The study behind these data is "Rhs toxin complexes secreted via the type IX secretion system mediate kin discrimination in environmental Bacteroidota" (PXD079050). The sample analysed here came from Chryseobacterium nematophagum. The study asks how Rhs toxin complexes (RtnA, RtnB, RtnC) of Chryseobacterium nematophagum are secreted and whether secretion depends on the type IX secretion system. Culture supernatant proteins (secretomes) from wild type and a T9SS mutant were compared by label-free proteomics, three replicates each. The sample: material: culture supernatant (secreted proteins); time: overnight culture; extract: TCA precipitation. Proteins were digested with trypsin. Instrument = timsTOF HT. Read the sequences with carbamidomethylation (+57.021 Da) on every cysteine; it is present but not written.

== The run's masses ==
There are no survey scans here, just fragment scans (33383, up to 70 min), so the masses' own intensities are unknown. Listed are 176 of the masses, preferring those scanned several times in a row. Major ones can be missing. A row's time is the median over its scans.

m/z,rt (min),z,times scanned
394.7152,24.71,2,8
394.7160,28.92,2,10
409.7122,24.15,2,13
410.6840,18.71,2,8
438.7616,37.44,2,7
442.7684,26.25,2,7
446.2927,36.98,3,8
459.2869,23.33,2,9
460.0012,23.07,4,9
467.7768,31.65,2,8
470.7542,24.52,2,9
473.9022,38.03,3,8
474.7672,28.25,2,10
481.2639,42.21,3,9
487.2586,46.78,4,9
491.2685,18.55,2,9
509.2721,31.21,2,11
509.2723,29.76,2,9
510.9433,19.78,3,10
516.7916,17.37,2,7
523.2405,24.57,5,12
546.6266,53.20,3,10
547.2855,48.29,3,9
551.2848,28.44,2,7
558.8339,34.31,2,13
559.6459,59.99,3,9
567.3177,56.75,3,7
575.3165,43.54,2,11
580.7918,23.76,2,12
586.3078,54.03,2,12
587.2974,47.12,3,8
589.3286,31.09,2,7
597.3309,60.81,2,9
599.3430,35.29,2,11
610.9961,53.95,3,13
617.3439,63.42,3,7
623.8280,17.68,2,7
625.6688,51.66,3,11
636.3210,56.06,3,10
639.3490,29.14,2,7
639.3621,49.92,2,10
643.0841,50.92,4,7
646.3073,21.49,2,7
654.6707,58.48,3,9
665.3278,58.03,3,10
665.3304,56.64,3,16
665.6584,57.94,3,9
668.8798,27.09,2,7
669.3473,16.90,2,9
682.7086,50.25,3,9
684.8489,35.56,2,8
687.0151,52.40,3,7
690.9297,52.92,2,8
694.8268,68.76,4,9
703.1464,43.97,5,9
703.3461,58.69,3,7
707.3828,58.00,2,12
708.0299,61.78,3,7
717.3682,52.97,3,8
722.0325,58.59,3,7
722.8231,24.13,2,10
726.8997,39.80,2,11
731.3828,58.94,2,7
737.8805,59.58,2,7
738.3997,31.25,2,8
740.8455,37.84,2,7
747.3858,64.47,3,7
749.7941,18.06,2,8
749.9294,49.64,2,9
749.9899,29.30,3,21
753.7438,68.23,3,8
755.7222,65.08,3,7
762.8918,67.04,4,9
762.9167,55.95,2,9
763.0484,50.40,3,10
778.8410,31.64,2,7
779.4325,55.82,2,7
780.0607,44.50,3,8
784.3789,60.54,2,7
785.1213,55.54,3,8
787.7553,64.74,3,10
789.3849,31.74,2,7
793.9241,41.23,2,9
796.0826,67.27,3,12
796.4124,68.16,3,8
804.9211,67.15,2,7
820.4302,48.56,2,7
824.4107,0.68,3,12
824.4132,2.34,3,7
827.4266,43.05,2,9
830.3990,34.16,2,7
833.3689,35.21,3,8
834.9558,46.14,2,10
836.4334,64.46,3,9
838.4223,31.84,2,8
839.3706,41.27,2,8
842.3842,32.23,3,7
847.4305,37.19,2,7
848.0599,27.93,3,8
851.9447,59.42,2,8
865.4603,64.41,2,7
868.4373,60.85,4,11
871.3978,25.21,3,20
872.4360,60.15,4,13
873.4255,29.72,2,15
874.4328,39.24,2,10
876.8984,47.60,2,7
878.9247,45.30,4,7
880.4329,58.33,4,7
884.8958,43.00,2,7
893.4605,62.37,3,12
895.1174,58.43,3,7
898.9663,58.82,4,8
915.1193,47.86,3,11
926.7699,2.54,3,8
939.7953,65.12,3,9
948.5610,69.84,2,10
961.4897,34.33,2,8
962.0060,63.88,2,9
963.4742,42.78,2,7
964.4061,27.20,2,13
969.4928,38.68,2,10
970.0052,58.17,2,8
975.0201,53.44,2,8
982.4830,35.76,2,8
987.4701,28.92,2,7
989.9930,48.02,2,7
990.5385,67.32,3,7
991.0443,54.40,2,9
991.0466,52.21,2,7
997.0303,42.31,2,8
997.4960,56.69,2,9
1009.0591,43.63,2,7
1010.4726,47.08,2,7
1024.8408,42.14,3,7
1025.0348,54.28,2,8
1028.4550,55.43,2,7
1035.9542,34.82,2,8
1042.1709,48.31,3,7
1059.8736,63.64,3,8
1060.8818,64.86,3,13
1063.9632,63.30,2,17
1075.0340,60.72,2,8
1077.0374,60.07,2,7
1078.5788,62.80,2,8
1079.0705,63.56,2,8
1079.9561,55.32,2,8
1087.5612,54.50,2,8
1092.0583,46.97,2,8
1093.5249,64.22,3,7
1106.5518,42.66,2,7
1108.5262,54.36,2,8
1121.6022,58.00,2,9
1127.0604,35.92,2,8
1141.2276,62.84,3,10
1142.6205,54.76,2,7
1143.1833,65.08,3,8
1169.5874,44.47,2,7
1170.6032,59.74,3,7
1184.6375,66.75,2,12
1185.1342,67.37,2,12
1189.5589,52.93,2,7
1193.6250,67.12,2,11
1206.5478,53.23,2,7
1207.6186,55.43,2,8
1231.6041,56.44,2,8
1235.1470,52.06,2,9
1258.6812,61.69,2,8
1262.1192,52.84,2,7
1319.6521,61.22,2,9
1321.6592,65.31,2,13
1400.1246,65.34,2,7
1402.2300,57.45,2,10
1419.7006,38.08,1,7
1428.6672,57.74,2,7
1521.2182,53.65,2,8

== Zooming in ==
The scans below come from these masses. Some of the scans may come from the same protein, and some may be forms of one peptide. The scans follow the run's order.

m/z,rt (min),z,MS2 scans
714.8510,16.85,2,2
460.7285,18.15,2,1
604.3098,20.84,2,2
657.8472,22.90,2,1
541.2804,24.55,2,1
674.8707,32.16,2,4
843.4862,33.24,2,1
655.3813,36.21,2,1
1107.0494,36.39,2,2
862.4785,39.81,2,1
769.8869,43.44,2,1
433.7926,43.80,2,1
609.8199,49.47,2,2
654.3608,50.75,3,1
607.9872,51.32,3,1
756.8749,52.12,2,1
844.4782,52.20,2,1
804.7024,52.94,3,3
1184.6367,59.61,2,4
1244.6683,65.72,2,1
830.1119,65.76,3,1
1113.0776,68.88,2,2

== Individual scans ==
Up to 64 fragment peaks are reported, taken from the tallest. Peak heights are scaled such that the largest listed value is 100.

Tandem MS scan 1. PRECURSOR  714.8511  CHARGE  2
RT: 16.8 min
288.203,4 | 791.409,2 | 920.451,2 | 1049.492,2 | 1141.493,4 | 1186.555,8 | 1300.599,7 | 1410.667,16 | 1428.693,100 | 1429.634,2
Assignment: KNHEEEMKDLR
Est. probability: 99%
Source protein: Keratin, type I cytoskeletal 10 (KRT10, P13645, Homo sapiens) (or a close relative), a common contaminant
Annotation:
mz,ion
288.203,y2 +LR
791.409,y6
920.451,y7 +E
1049.492,y8 +E
1186.555,y9 +H
1300.599,y10 +N
1141.493,b9
1428.693,p

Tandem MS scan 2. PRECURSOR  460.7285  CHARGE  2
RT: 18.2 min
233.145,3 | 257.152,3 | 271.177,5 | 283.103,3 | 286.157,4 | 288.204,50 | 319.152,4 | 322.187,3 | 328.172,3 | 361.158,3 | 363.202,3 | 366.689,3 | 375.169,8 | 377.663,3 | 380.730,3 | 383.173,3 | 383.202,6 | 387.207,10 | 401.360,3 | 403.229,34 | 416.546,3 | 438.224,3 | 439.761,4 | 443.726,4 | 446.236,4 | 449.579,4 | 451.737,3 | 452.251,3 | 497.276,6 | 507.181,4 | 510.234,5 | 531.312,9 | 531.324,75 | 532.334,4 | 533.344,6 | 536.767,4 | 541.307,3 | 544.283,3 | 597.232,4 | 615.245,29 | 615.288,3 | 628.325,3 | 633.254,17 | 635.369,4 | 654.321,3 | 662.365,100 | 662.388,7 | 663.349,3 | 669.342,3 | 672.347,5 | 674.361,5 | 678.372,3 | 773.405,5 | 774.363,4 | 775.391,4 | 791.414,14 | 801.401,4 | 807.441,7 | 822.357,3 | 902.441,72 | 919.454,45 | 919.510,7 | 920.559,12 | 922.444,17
Relative to scan 1, this peptide measures about 508.25 Da lighter. The peaks in common include that scan's y2 and y6. Moved by the same mass: scan 1's b9 to 633.254 (b5 here).
Assignment: EEMKDLR
Est. probability: 99%
Source protein: Keratin, type I cytoskeletal 10 (KRT10, P13645, Homo sapiens) (or a close relative), a common contaminant
Annotation:
mz,ion
288.204,y2 +LR
403.229,y3 +D
531.324,y4 +K
662.365,y5 +M
791.414,y6 +E
633.254,b5
271.177,y2-NH3
615.245,b5-H2O
375.169,int(MKD)

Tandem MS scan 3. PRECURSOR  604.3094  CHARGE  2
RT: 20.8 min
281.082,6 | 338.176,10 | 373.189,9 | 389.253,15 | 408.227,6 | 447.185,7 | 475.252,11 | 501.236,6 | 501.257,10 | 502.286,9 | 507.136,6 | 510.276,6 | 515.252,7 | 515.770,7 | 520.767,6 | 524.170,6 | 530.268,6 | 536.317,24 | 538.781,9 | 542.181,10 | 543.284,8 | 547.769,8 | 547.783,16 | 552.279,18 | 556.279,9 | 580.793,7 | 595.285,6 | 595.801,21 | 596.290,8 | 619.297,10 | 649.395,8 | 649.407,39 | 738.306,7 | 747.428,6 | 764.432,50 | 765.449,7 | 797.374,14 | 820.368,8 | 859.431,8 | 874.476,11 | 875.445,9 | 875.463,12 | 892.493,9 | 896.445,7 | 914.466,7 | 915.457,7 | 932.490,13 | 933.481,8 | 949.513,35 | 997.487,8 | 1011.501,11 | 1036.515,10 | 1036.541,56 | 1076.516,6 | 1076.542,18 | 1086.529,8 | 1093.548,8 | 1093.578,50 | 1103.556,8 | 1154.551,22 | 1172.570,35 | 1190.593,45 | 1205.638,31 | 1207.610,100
Assignment: NGSGQDLFNKK
Est. probability: 99%
Source protein: Lipoprotein (D1632_01050, A0A3M7LEY9)
Annotation:
mz,ion
389.253,y3 +NKK
536.317,y4 +F
649.407,y5 +L
764.432,y6 +D
892.493,y7 +Q
949.513,y8 +G
475.252,y8²⁺
1036.541,y9 +S
1093.578,y10 +G
874.476,y7-H2O
875.463,y7-NH3
932.490,y8-NH3
1076.542,y10-NH3
538.781,y10-NH3²⁺
542.181,b6-NH3
595.801,p-NH3²⁺
1207.610,p

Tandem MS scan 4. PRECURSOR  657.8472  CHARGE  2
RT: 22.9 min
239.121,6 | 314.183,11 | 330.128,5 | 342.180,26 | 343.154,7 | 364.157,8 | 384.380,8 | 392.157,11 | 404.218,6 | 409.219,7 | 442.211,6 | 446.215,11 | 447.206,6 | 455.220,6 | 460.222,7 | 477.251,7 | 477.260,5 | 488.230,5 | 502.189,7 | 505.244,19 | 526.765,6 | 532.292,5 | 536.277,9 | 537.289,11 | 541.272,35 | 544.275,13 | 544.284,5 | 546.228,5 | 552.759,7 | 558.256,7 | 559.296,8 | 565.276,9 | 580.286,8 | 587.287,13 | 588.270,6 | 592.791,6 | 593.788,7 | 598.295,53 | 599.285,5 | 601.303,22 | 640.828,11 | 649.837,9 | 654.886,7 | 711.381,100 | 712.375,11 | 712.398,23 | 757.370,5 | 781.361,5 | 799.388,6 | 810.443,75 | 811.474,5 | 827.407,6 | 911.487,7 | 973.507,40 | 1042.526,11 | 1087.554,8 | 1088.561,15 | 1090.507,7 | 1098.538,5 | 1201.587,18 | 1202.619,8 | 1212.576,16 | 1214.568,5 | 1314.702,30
Assignment: INNYVLGHEQK
Est. probability: 99%
Source protein: DUF922 domain-containing protein (D1632_09950, A0A3M7LCZ0)
Annotation:
mz,ion
404.218,y3 +EQK
541.272,y4 +H
598.295,y5 +G
711.381,y6 +L
810.443,y7 +V
973.507,y8 +Y
1087.554,y9 +N
544.284,y9²⁺
1201.587,y10 +N
601.303,y10²⁺
342.180,b3 +INN
505.244,b4 +Y
911.487,b8
580.286,y5-H2O
592.791,y10-NH3²⁺
587.287,b5-NH3
314.183,a3
477.251,a4
392.157,int(NNY)

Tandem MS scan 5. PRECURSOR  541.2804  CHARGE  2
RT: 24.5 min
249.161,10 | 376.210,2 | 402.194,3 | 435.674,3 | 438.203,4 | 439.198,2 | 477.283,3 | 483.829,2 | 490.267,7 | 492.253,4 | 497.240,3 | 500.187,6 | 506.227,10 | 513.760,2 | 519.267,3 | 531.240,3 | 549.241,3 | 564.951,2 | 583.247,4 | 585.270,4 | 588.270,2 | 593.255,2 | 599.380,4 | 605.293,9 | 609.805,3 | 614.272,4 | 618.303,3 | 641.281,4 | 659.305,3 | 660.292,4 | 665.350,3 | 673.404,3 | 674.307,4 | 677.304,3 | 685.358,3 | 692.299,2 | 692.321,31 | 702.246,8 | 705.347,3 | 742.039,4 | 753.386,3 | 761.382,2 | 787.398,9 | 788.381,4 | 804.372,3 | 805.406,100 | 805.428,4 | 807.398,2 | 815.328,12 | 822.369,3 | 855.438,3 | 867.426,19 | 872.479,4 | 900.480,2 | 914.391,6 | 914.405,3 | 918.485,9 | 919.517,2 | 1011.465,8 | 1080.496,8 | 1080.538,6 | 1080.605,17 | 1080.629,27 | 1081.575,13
Assignment: YILSDNTQK
Est. probability: 99%
Source protein: T9SS C-terminal target domain-containing protein (D1632_06785, A0A3M7LBB1)
Annotation:
mz,ion
490.267,y4
605.293,y5 +D
692.321,y6 +S
805.406,y7 +L
918.485,y8 +I
807.398,b7
588.270,y5-NH3
674.307,y6-H2O
787.398,y7-H2O
788.381,y7-NH3
900.480,y8-H2O
249.161,a2

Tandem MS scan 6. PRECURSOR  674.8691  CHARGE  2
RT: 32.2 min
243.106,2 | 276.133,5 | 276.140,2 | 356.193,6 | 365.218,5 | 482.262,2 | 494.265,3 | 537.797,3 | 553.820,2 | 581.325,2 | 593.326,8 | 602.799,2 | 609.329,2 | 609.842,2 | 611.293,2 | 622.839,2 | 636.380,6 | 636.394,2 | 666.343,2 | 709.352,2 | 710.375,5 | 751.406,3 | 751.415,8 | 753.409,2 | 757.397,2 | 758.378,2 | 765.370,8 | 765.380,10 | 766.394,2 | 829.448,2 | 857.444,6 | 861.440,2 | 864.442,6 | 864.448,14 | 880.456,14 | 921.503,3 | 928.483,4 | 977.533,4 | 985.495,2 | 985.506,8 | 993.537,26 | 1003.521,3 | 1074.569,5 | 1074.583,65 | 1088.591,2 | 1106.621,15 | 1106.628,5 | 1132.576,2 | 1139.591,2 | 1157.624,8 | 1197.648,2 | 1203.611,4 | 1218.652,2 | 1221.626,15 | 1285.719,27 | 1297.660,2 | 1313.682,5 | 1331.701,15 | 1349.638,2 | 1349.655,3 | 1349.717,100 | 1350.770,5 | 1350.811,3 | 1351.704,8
Assignment: NQILEDYKLGR
Est. probability: 99%
Source protein: Transketolase (D1632_08460, A0A3M7LA41)
Annotation:
mz,ion
636.380,y5
751.406,y6 +D
880.456,y7 +E
993.537,y8 +L
1106.621,y9 +I
553.820,y9²⁺
243.106,b2 +NQ
356.193,b3 +I
1088.591,y9-H2O
609.329,y10-NH3²⁺
666.343,p-NH3²⁺
Probably co-isolated: KM(ox)PLVGDVEFAK, charge 2, m/z 675.37; its peaks: b2 276.140, y3 365.218, y4 494.265, y5 593.326, b7 757.397, y7 765.380, y8 864.448, y9 977.533, b9 985.506, y10 1074.583, b10 1132.576, b11 1203.611, y11 1221.626

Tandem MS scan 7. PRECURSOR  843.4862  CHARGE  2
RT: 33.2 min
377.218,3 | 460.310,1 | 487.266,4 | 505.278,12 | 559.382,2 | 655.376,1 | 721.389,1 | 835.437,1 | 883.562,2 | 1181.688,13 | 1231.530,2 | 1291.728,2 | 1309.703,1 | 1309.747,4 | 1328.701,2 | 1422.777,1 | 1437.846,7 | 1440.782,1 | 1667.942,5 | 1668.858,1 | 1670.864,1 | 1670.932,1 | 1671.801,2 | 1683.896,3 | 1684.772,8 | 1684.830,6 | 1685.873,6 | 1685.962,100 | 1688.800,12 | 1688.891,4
Assignment: FTKQPNSPNIVTIVK
Est. probability: 99%
Source protein: Lipoprotein (D1632_01050, A0A3M7LEY9)
Annotation:
mz,ion
460.310,y4
559.382,y5 +V
883.562,y8 +PNI
1181.688,y11 +PNS
1309.747,y12 +Q
655.376,y12²⁺
1437.846,y13 +K
377.218,b3 +FTK
505.278,b4 +Q
1440.782,b13
1291.728,y12-H2O
487.266,b4-H2O
1422.777,b13-H2O
1685.962,p

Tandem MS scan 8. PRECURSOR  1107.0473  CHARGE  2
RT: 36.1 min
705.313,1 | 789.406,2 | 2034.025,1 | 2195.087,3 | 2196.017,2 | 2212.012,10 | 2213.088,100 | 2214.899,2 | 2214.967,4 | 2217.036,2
Assignment: SKELTTEIDNNIEQ(deam)ISSYK
Est. probability: 15%
Runners-up: SKELTTEIDN(deam)NIEQISSYK - 10%; SKELTTEIDNN(deam)IEQISSYK - 10%
The doubt is over which residue is modified.
Source protein: Keratin, type I cytoskeletal 10 (KRT10, P13645, Homo sapiens) (or a close relative), a common contaminant, if the peptide is right
Annotation, assuming the first:
mz,ion
789.406,b7
2213.088,p

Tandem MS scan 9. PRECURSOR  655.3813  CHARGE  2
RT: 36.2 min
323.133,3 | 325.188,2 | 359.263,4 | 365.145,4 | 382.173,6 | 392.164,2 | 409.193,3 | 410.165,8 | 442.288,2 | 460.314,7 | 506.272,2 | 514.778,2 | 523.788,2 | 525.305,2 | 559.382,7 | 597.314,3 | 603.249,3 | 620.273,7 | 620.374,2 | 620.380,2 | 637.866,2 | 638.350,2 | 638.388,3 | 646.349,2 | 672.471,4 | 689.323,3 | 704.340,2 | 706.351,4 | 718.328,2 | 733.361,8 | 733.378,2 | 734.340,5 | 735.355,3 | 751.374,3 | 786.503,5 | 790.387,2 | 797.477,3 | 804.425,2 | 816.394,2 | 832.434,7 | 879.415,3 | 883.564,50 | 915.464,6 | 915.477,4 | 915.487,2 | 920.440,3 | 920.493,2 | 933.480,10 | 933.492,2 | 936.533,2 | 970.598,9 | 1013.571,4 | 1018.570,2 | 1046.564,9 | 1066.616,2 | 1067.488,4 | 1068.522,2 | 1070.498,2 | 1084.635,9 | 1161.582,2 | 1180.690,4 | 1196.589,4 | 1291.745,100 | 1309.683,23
Compared with scan 7, the neutral mass is about 376.21 Da lighter. The peaks in common include scan 7's y4, y5 and y8.
Assignment: QPNSPNIVTIVK
Est. probability: 99%
Source protein: Lipoprotein (D1632_01050, A0A3M7LEY9)
Annotation:
mz,ion
359.263,y3 +IVK
460.314,y4 +T
559.382,y5 +V
672.471,y6 +I
786.503,y7 +N
883.564,y8 +P
442.288,y8²⁺
970.598,y9 +S
1084.635,y10 +N
751.374,b7
1066.616,y10-H2O
323.133,b3-NH3
410.165,b4-NH3
620.273,b6-H2O
733.361,b7-H2O
734.340,b7-NH3
832.434,b8-H2O
933.480,b9-H2O
1046.564,b10-H2O
325.188,int(PNI)
525.305,int(PNIVT)
638.388,int(PNIVTI)

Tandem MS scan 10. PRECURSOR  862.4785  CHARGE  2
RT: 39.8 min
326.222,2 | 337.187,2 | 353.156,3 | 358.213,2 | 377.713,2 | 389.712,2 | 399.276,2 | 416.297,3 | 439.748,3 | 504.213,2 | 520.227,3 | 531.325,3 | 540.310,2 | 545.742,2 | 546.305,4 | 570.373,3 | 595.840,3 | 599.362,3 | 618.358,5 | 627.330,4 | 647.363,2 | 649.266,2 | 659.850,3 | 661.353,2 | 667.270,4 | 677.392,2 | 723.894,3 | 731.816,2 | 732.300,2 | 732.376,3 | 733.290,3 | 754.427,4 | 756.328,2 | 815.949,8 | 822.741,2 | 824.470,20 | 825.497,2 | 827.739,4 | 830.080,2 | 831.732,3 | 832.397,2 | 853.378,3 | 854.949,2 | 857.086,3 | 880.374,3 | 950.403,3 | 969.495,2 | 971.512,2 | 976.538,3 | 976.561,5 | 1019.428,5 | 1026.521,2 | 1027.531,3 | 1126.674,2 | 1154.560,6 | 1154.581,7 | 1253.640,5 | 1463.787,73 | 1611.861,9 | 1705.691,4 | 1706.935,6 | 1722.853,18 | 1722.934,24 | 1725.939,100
Assignment: LFPIVQGSTYSDLRK
Est. probability: 99%
Source protein: Queuine tRNA-ribosyltransferase (tgt, A0A3M7TC84)
Annotation:
mz,ion
416.297,y3 +LRK
531.325,y4 +D
618.358,y5 +S
969.495,y8 +STY
1026.521,y9 +G
1154.581,y10 +Q
1253.640,y11 +V
627.330,y11²⁺
1463.787,y13 +PI
358.213,b3 +LFP
399.276,y3-NH3
824.470,b8-H2O
1027.531,y9 13C

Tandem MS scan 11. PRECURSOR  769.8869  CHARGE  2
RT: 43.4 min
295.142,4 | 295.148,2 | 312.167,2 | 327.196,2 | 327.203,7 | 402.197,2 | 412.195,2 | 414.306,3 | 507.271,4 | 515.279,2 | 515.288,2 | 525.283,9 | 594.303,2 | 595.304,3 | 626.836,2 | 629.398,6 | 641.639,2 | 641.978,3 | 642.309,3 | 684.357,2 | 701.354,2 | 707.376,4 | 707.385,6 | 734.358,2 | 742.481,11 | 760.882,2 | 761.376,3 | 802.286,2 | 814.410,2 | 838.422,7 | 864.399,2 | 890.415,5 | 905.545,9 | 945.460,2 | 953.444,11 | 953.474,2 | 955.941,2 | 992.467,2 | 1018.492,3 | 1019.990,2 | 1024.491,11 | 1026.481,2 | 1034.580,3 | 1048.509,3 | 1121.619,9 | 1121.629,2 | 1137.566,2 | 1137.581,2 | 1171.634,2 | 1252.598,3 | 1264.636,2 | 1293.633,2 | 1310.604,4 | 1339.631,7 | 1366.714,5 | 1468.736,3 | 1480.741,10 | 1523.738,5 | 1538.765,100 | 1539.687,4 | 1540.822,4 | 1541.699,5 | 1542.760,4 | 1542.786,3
Assignment: AKSDIADMLSGFQR
Est. probability: 99%
Source protein: Transketolase (D1632_08460, A0A3M7LA41)
Annotation:
mz,ion
507.271,y4
594.303,y5 +S
707.385,y6 +L
838.422,y7 +M
953.444,y8 +D
1024.491,y9 +A
1137.566,y10 +I
1252.598,y11 +D
1339.631,y12 +S
734.358,y13²⁺ +K
402.197,b4
515.279,b5 +I
701.354,b7 +AD
945.460,b9 +ML
760.882,p-H2O²⁺
761.376,p-NH3²⁺
1538.765,p

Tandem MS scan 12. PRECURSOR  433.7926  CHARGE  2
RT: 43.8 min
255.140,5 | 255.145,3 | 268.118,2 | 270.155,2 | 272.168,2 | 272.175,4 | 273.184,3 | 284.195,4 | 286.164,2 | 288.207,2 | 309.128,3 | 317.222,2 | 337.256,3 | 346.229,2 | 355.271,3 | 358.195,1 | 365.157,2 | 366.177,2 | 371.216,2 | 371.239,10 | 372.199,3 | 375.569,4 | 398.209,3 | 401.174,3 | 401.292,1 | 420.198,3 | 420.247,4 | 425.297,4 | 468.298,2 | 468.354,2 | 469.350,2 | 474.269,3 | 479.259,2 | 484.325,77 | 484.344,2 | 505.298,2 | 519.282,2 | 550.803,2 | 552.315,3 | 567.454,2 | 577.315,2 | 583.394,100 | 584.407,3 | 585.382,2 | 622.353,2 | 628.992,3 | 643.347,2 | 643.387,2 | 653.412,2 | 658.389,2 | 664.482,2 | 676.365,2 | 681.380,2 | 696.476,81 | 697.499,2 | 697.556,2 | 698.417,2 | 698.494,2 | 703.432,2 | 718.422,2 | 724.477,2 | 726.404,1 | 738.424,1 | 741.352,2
Assignment: GILVLVPR
Est. probability: 90%
Source protein: Transketolase (D1632_08460, A0A3M7LA41)
Annotation:
mz,ion
272.175,y2 +PR
371.239,y3 +V
484.325,y4 +L
583.394,y5 +V
696.476,y6 +L
284.195,b3 +GIL
255.145,y2-NH3

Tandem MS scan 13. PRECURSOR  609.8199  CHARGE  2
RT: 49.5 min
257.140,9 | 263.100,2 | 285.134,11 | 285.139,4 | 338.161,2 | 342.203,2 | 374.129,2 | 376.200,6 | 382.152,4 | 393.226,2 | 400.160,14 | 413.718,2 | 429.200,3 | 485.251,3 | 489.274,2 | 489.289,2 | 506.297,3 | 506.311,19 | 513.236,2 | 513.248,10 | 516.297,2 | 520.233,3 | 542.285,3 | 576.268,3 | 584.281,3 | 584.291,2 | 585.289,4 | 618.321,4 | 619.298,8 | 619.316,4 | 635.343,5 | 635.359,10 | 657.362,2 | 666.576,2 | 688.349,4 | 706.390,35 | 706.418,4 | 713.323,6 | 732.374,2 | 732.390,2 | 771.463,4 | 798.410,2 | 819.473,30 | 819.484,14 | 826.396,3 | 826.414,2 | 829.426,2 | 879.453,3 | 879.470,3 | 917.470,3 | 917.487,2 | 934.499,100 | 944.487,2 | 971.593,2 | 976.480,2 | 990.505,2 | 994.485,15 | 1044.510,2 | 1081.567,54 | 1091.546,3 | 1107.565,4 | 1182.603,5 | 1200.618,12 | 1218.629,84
Assignment: HFDIAEIFAR
Est. probability: 99%
Source protein: DUF922 domain-containing protein (D1632_09950, A0A3M7LCZ0)
Annotation:
mz,ion
393.226,y3 +FAR
506.311,y4 +I
635.359,y5 +E
706.390,y6 +A
819.473,y7 +I
934.499,y8 +D
1081.567,y9 +F
285.134,b2 +HF
400.160,b3 +D
513.248,b4 +I
584.281,b5 +A
713.323,b6 +E
826.414,b7 +I
1044.510,b9 +FA
376.200,y3-NH3
489.289,y4-NH3
618.321,y5-NH3
917.470,y8-NH3
382.152,b3-H2O
257.140,a2
485.251,a4
798.410,a7
1218.629,p
263.100,int(FD)
429.200,int(DIAE)

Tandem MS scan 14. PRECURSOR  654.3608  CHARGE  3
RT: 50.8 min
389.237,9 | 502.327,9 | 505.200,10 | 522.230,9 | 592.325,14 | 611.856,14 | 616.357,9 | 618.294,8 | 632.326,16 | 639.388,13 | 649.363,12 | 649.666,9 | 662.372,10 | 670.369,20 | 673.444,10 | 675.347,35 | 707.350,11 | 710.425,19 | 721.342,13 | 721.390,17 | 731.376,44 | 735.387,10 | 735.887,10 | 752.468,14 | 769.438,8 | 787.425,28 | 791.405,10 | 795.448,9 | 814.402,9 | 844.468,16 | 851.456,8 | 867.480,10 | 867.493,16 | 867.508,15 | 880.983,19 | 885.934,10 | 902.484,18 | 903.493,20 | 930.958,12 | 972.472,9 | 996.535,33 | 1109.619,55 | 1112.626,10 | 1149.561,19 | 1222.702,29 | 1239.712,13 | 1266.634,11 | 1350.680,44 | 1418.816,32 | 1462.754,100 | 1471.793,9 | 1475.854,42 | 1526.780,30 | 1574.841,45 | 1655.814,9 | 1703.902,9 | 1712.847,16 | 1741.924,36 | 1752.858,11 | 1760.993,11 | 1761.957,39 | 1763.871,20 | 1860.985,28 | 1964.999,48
Assignment: TVGNNGPVLLEDIHLIEK
Est. probability: 99%
Source protein: Catalase (D1631_08225, A0A3M7TI88)
Annotation:
mz,ion
389.237,y3 +IEK
502.327,y4 +L
639.388,y5 +H
752.468,y6 +I
867.493,y7 +D
996.535,y8 +E
1109.619,y9 +L
1222.702,y10 +L
611.856,y10²⁺
1418.816,y12 +PV
1475.854,y13 +G
795.448,y14²⁺ +N
1703.902,y15 +N
880.983,y16²⁺ +G

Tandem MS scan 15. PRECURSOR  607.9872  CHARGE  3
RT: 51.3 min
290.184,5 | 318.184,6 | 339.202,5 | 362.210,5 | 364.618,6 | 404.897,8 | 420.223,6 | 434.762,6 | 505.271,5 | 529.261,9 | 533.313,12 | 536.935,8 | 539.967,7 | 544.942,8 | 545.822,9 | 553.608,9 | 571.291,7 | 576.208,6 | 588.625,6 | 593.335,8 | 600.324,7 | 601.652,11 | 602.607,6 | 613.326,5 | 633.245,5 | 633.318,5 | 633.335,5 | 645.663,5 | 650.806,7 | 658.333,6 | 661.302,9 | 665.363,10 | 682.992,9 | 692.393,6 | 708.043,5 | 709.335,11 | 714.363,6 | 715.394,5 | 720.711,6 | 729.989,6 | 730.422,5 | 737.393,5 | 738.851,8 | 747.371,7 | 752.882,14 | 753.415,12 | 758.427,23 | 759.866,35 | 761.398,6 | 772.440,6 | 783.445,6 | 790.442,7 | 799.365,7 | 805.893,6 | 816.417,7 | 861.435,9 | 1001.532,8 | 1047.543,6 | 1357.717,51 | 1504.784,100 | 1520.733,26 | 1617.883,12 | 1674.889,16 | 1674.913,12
Assignment: FGIFGDGKELPQLAMAK
Est. probability: 90%
Source protein: Transketolase (D1632_08460, A0A3M7LA41)
Annotation:
mz,ion
420.223,y4
533.313,y5 +L
758.427,y7 +PQ
593.335,y11²⁺
1357.717,y13 +GD
1504.784,y14 +F
752.882,y14²⁺
1617.883,y15 +I
1674.889,y16 +G
318.184,b3 +FGI
737.393,b14²⁺
290.184,a3
339.202,int(LPQ)

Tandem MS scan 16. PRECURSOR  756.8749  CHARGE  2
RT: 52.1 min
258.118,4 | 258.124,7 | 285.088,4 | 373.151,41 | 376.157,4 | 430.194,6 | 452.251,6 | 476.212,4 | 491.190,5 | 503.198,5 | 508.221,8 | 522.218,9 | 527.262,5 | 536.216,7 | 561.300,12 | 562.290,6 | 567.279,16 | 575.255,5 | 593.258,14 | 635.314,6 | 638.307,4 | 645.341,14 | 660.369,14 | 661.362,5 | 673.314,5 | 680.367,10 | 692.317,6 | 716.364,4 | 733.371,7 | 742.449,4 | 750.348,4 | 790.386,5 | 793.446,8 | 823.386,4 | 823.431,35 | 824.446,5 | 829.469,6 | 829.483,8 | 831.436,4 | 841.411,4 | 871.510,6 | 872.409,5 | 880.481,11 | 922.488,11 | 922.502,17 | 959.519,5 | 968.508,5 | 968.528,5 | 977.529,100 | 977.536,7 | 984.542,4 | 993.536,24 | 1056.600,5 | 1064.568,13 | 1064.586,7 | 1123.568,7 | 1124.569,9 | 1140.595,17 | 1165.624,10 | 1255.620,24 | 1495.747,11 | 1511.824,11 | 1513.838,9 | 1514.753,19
Assignment: AWDYPSLLDAYAK
Est. probability: 99%
Source protein: Transketolase (D1632_08460, A0A3M7LA41)
Annotation:
mz,ion
452.251,y4
567.279,y5 +D
680.367,y6 +L
793.446,y7 +L
880.481,y8 +S
977.529,y9 +P
1140.595,y10 +Y
1255.620,y11 +D
258.124,b2 +AW
373.151,b3 +D
536.216,b4 +Y
959.519,y9-H2O
1123.568,y10-NH3
562.290,y10-NH3²⁺
508.221,a4
1124.569,y10-NH3 13C

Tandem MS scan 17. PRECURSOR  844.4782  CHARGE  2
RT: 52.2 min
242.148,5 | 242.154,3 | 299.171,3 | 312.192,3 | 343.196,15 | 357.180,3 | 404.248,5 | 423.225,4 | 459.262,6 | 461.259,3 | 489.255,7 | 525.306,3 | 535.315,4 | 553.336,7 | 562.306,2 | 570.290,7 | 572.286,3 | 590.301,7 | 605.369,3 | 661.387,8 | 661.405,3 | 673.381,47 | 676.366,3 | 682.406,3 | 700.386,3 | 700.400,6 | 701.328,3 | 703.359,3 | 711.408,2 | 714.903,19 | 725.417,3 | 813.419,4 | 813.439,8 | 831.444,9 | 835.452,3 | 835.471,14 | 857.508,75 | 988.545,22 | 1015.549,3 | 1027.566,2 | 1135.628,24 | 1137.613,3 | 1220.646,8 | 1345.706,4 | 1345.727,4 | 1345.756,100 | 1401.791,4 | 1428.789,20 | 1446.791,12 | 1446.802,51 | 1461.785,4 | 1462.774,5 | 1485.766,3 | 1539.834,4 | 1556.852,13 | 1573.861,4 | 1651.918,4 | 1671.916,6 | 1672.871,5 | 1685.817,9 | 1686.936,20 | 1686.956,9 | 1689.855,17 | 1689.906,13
Assignment: IQTPIFMPVGTVASVK
Est. probability: 90%
Source protein: Queuine tRNA-ribosyltransferase (tgt, A0A3M7TC84)
Annotation:
mz,ion
404.248,y4
661.387,y7 +GTV
857.508,y9 +PV
988.545,y10 +M
1135.628,y11 +F
1345.756,y13 +PI
673.381,y13²⁺
1446.802,y14 +T
242.148,b2 +IQ
343.196,b3 +T
553.336,b5 +PI
700.400,b6 +F
831.444,b7 +M
1027.566,b9 +PV
1428.789,y14-H2O
714.903,y14-H2O²⁺
1556.852,y15-H2O
423.225,b4-NH3
535.315,b5-H2O
813.439,b7-H2O
835.471,p-H2O²⁺
312.192,int(TPI)
459.262,int(TPIF)
489.255,int(PIFM)
525.306,int(PVGTVA)

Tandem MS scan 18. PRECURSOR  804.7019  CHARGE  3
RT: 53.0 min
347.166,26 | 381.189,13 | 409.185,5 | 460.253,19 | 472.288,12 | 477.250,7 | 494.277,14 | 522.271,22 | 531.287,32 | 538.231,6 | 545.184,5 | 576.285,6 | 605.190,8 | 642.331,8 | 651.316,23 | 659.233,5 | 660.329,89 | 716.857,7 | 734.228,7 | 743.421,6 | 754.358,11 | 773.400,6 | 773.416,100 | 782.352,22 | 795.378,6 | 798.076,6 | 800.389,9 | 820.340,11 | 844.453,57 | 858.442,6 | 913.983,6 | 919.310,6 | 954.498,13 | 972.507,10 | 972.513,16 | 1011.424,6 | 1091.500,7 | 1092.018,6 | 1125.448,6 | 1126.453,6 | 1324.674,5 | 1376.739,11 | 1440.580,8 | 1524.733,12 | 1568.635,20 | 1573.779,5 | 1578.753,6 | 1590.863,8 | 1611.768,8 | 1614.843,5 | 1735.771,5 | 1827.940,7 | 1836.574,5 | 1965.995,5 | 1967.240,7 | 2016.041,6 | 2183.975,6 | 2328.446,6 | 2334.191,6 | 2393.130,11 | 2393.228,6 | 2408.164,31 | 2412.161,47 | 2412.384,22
Assignment: unassigned

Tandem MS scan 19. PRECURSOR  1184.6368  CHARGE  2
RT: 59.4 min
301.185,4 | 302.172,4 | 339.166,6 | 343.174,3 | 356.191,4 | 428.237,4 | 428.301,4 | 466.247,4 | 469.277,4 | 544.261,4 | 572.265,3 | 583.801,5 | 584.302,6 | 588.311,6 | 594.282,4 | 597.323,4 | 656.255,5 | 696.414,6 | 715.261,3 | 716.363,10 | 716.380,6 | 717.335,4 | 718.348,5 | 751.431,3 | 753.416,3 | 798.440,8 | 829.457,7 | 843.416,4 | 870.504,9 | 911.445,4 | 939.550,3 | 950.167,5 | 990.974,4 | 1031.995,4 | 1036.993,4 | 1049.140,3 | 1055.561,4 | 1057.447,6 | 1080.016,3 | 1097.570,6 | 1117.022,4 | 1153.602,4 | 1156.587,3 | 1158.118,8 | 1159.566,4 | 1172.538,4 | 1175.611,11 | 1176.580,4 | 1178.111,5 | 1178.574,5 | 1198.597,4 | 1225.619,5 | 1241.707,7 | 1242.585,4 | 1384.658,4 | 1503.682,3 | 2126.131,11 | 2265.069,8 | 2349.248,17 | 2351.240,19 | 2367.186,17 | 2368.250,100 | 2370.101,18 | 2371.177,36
Assignment: NQILN(deam)LTTDNANILLQIDNAR
Est. probability: 60%
Source protein: Keratin, type I cytoskeletal 10 (KRT10, P13645, Homo sapiens) (or a close relative), a common contaminant, if the peptide is right
Annotation:
mz,ion
588.311,y5
716.363,y6 +Q
829.457,y7 +L
2126.131,y19
356.191,b3 +NQI
469.277,b4 +L
584.302,b5 +N(deam)
798.440,b7 +LT
343.174,y3-NH3
339.166,b3-NH3
1175.611,p-H2O²⁺
2368.250,p

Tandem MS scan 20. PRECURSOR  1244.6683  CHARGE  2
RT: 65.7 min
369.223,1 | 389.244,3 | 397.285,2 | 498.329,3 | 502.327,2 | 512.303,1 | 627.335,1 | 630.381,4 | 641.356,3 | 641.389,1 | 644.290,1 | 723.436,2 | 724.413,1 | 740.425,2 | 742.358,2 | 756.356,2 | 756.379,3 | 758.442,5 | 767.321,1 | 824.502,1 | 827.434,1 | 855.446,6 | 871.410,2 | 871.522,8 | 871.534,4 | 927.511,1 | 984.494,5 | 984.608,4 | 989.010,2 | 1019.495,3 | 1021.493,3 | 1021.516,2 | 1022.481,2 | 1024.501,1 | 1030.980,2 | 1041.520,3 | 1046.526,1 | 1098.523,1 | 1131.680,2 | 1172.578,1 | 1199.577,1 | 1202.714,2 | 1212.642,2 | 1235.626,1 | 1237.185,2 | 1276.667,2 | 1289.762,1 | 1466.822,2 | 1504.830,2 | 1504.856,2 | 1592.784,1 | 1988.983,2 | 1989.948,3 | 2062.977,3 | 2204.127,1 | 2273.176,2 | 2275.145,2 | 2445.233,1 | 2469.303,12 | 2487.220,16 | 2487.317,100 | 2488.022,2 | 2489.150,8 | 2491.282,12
Assignment: LAVIDEDVEGGTSAFILQQILEK
Est. probability: 99%
Source protein: Transketolase (D1632_08460, A0A3M7LA41)
Annotation:
mz,ion
389.244,y3 +LEK
502.327,y4 +I
630.381,y5 +Q
758.442,y6 +Q
871.522,y7 +L
984.608,y8 +I
1131.680,y9 +F
1202.714,y10 +A
1289.762,y11 +S
724.413,y13²⁺ +GT
1504.830,y14 +G
989.010,y18²⁺
1046.526,y19²⁺ +D
397.285,b4
512.303,b5 +D
641.356,b6 +E
756.379,b7 +D
855.446,b8 +V
984.494,b9 +E
1041.520,b10 +G
1098.523,b11 +G
1199.577,b12 +T
740.425,y6-H2O

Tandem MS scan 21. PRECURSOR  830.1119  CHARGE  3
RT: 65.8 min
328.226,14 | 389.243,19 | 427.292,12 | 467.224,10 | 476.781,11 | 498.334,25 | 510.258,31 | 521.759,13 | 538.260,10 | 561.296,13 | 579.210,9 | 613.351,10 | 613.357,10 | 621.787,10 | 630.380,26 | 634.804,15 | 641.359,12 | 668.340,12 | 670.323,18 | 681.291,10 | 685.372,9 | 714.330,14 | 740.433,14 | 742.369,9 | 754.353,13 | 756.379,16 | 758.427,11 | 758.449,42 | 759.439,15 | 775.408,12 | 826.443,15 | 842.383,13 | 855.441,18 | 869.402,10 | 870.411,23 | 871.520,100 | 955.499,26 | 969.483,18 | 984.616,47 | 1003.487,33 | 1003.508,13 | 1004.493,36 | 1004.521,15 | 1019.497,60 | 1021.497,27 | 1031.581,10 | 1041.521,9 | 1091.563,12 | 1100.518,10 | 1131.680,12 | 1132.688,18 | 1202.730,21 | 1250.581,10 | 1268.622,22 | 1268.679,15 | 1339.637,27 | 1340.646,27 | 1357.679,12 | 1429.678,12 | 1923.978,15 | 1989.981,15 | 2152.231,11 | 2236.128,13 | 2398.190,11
Same neutral mass as scan 20, in a different charge state and at about the same time. The peaks in common include scan 20's b10, y3, y5, y6, y7, y8, y9 and y10.
Assignment: LAVIDEDVEGGTSAFILQQILEK
Est. probability: 99%
Source protein: Transketolase (D1632_08460, A0A3M7LA41)
Annotation:
mz,ion
389.243,y3 +LEK
630.380,y5 +QI
758.449,y6 +Q
871.520,y7 +L
984.616,y8 +I
1131.680,y9 +F
1202.730,y10 +A
641.359,b6
756.379,b7 +D
855.441,b8 +V
1041.521,b10 +EG
1357.679,b14
613.357,y5-NH3
740.433,y6-H2O
1268.622,b13-H2O
1339.637,b14-H2O
1340.646,b14-H2O 13C
Probably co-isolated: TLIVAPQTAGCVGVVPM(ox)QCLQVK, charge 3, m/z 829.11; its peaks: b3 328.226, b4 427.292, b5 498.334, b13 1268.679

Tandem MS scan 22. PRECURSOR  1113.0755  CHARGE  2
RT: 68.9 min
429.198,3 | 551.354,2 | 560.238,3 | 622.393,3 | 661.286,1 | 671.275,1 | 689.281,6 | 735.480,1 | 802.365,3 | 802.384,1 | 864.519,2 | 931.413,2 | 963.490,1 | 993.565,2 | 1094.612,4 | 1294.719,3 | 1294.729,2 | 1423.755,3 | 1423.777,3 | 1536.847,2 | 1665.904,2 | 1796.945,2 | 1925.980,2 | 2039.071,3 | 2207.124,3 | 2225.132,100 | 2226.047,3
Assignment: ADLEMQ(deam)IESLTEELAYLKK
Est. probability: 99%
Source protein: Keratin, type I cytoskeletal 10 (KRT10, P13645, Homo sapiens) (or a close relative), a common contaminant
Annotation:
mz,ion
551.354,y4
622.393,y5 +A
735.480,y6 +L
864.519,y7 +E
993.565,y8 +E
1094.612,y9 +T
1294.729,y11 +SL
1423.777,y12 +E
1536.847,y13 +I
1665.904,y14 +Q(deam)
1796.945,y15 +M
1925.980,y16 +E
963.490,y16²⁺
2039.071,y17 +L
429.198,b4
560.238,b5 +M
689.281,b6 +Q(deam)
802.365,b7 +I
931.413,b8 +E
671.275,b6-H2O
661.286,a6
2225.132,p

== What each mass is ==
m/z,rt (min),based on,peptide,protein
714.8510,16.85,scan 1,KNHEEEMKDLR,"KRT10 of Homo sapiens (or a close relative), a contaminant"
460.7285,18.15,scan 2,EEMKDLR,"KRT10 of Homo sapiens (or a close relative), a contaminant"
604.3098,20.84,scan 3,NGSGQDLFNKK,Lipoprotein (A0A3M7LEY9)
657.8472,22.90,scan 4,INNYVLGHEQK,DUF922 domain-containing protein (A0A3M7LCZ0)
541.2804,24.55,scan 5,YILSDNTQK,T9SS C-terminal target domain-containing protein (A0A3M7LBB1)
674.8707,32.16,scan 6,NQILEDYKLGR,Transketolase (A0A3M7LA41)
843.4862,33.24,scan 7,FTKQPNSPNIVTIVK,Lipoprotein (A0A3M7LEY9)
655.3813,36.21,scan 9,QPNSPNIVTIVK,Lipoprotein (A0A3M7LEY9)
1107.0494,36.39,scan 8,SKELTTEIDNNIEQ(deam)ISSYK (only a guess),"KRT10 of Homo sapiens (or a close relative), a contaminant, if the peptide is right"
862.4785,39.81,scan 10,LFPIVQGSTYSDLRK,tgt
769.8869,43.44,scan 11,AKSDIADMLSGFQR,Transketolase (A0A3M7LA41)
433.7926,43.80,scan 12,GILVLVPR,Transketolase (A0A3M7LA41)
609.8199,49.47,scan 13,HFDIAEIFAR,DUF922 domain-containing protein (A0A3M7LCZ0)
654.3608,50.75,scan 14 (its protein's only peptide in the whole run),TVGNNGPVLLEDIHLIEK,Catalase (A0A3M7TI88) (rests on one peptide)
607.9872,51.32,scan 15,FGIFGDGKELPQLAMAK,Transketolase (A0A3M7LA41)
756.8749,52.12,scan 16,AWDYPSLLDAYAK,Transketolase (A0A3M7LA41)
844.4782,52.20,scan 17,IQTPIFMPVGTVASVK,tgt
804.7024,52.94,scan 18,unassigned,-
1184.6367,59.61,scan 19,NQILN(deam)LTTDNANILLQIDNAR (uncertain),"KRT10 of Homo sapiens (or a close relative), a contaminant, if the peptide is right"
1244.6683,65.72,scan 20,LAVIDEDVEGGTSAFILQQILEK,Transketolase (A0A3M7LA41)
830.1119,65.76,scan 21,LAVIDEDVEGGTSAFILQQILEK,Transketolase (A0A3M7LA41)
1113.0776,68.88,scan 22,ADLEMQ(deam)IESLTEELAYLKK,"KRT10 of Homo sapiens (or a close relative), a contaminant"

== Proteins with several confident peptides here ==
- Scans 1, 2 and 22: 3 peptides of Keratin, type I cytoskeletal 10 (KRT10, P13645, Homo sapiens), a common contaminant. These scans cover residues 267-295 of its 584 residues. Scans 8 and 19 may belong here too.
- Scans 3, 7 and 9: 3 peptides of Lipoprotein (D1632_01050, A0A3M7LEY9). These scans cover residues 38-48 and 152-166 of its 166 residues.
- Scans 4 and 13: 2 peptides of DUF922 domain-containing protein (D1632_09950, A0A3M7LCZ0). These scans cover residues 87-107 of its 178 residues.
- Scans 6, 11, 12, 15, 16, 20 and 21: 6 peptides of Transketolase (D1632_08460, A0A3M7LA41). These scans cover residues 18-28, 48-64, 229-242, 257-269, 613-620 and 730-752 of its 810 residues.
- Scans 10 and 17: 2 peptides of Queuine tRNA-ribosyltransferase (tgt, A0A3M7TC84). These scans cover residues 26-41 and 189-203 of its 376 residues.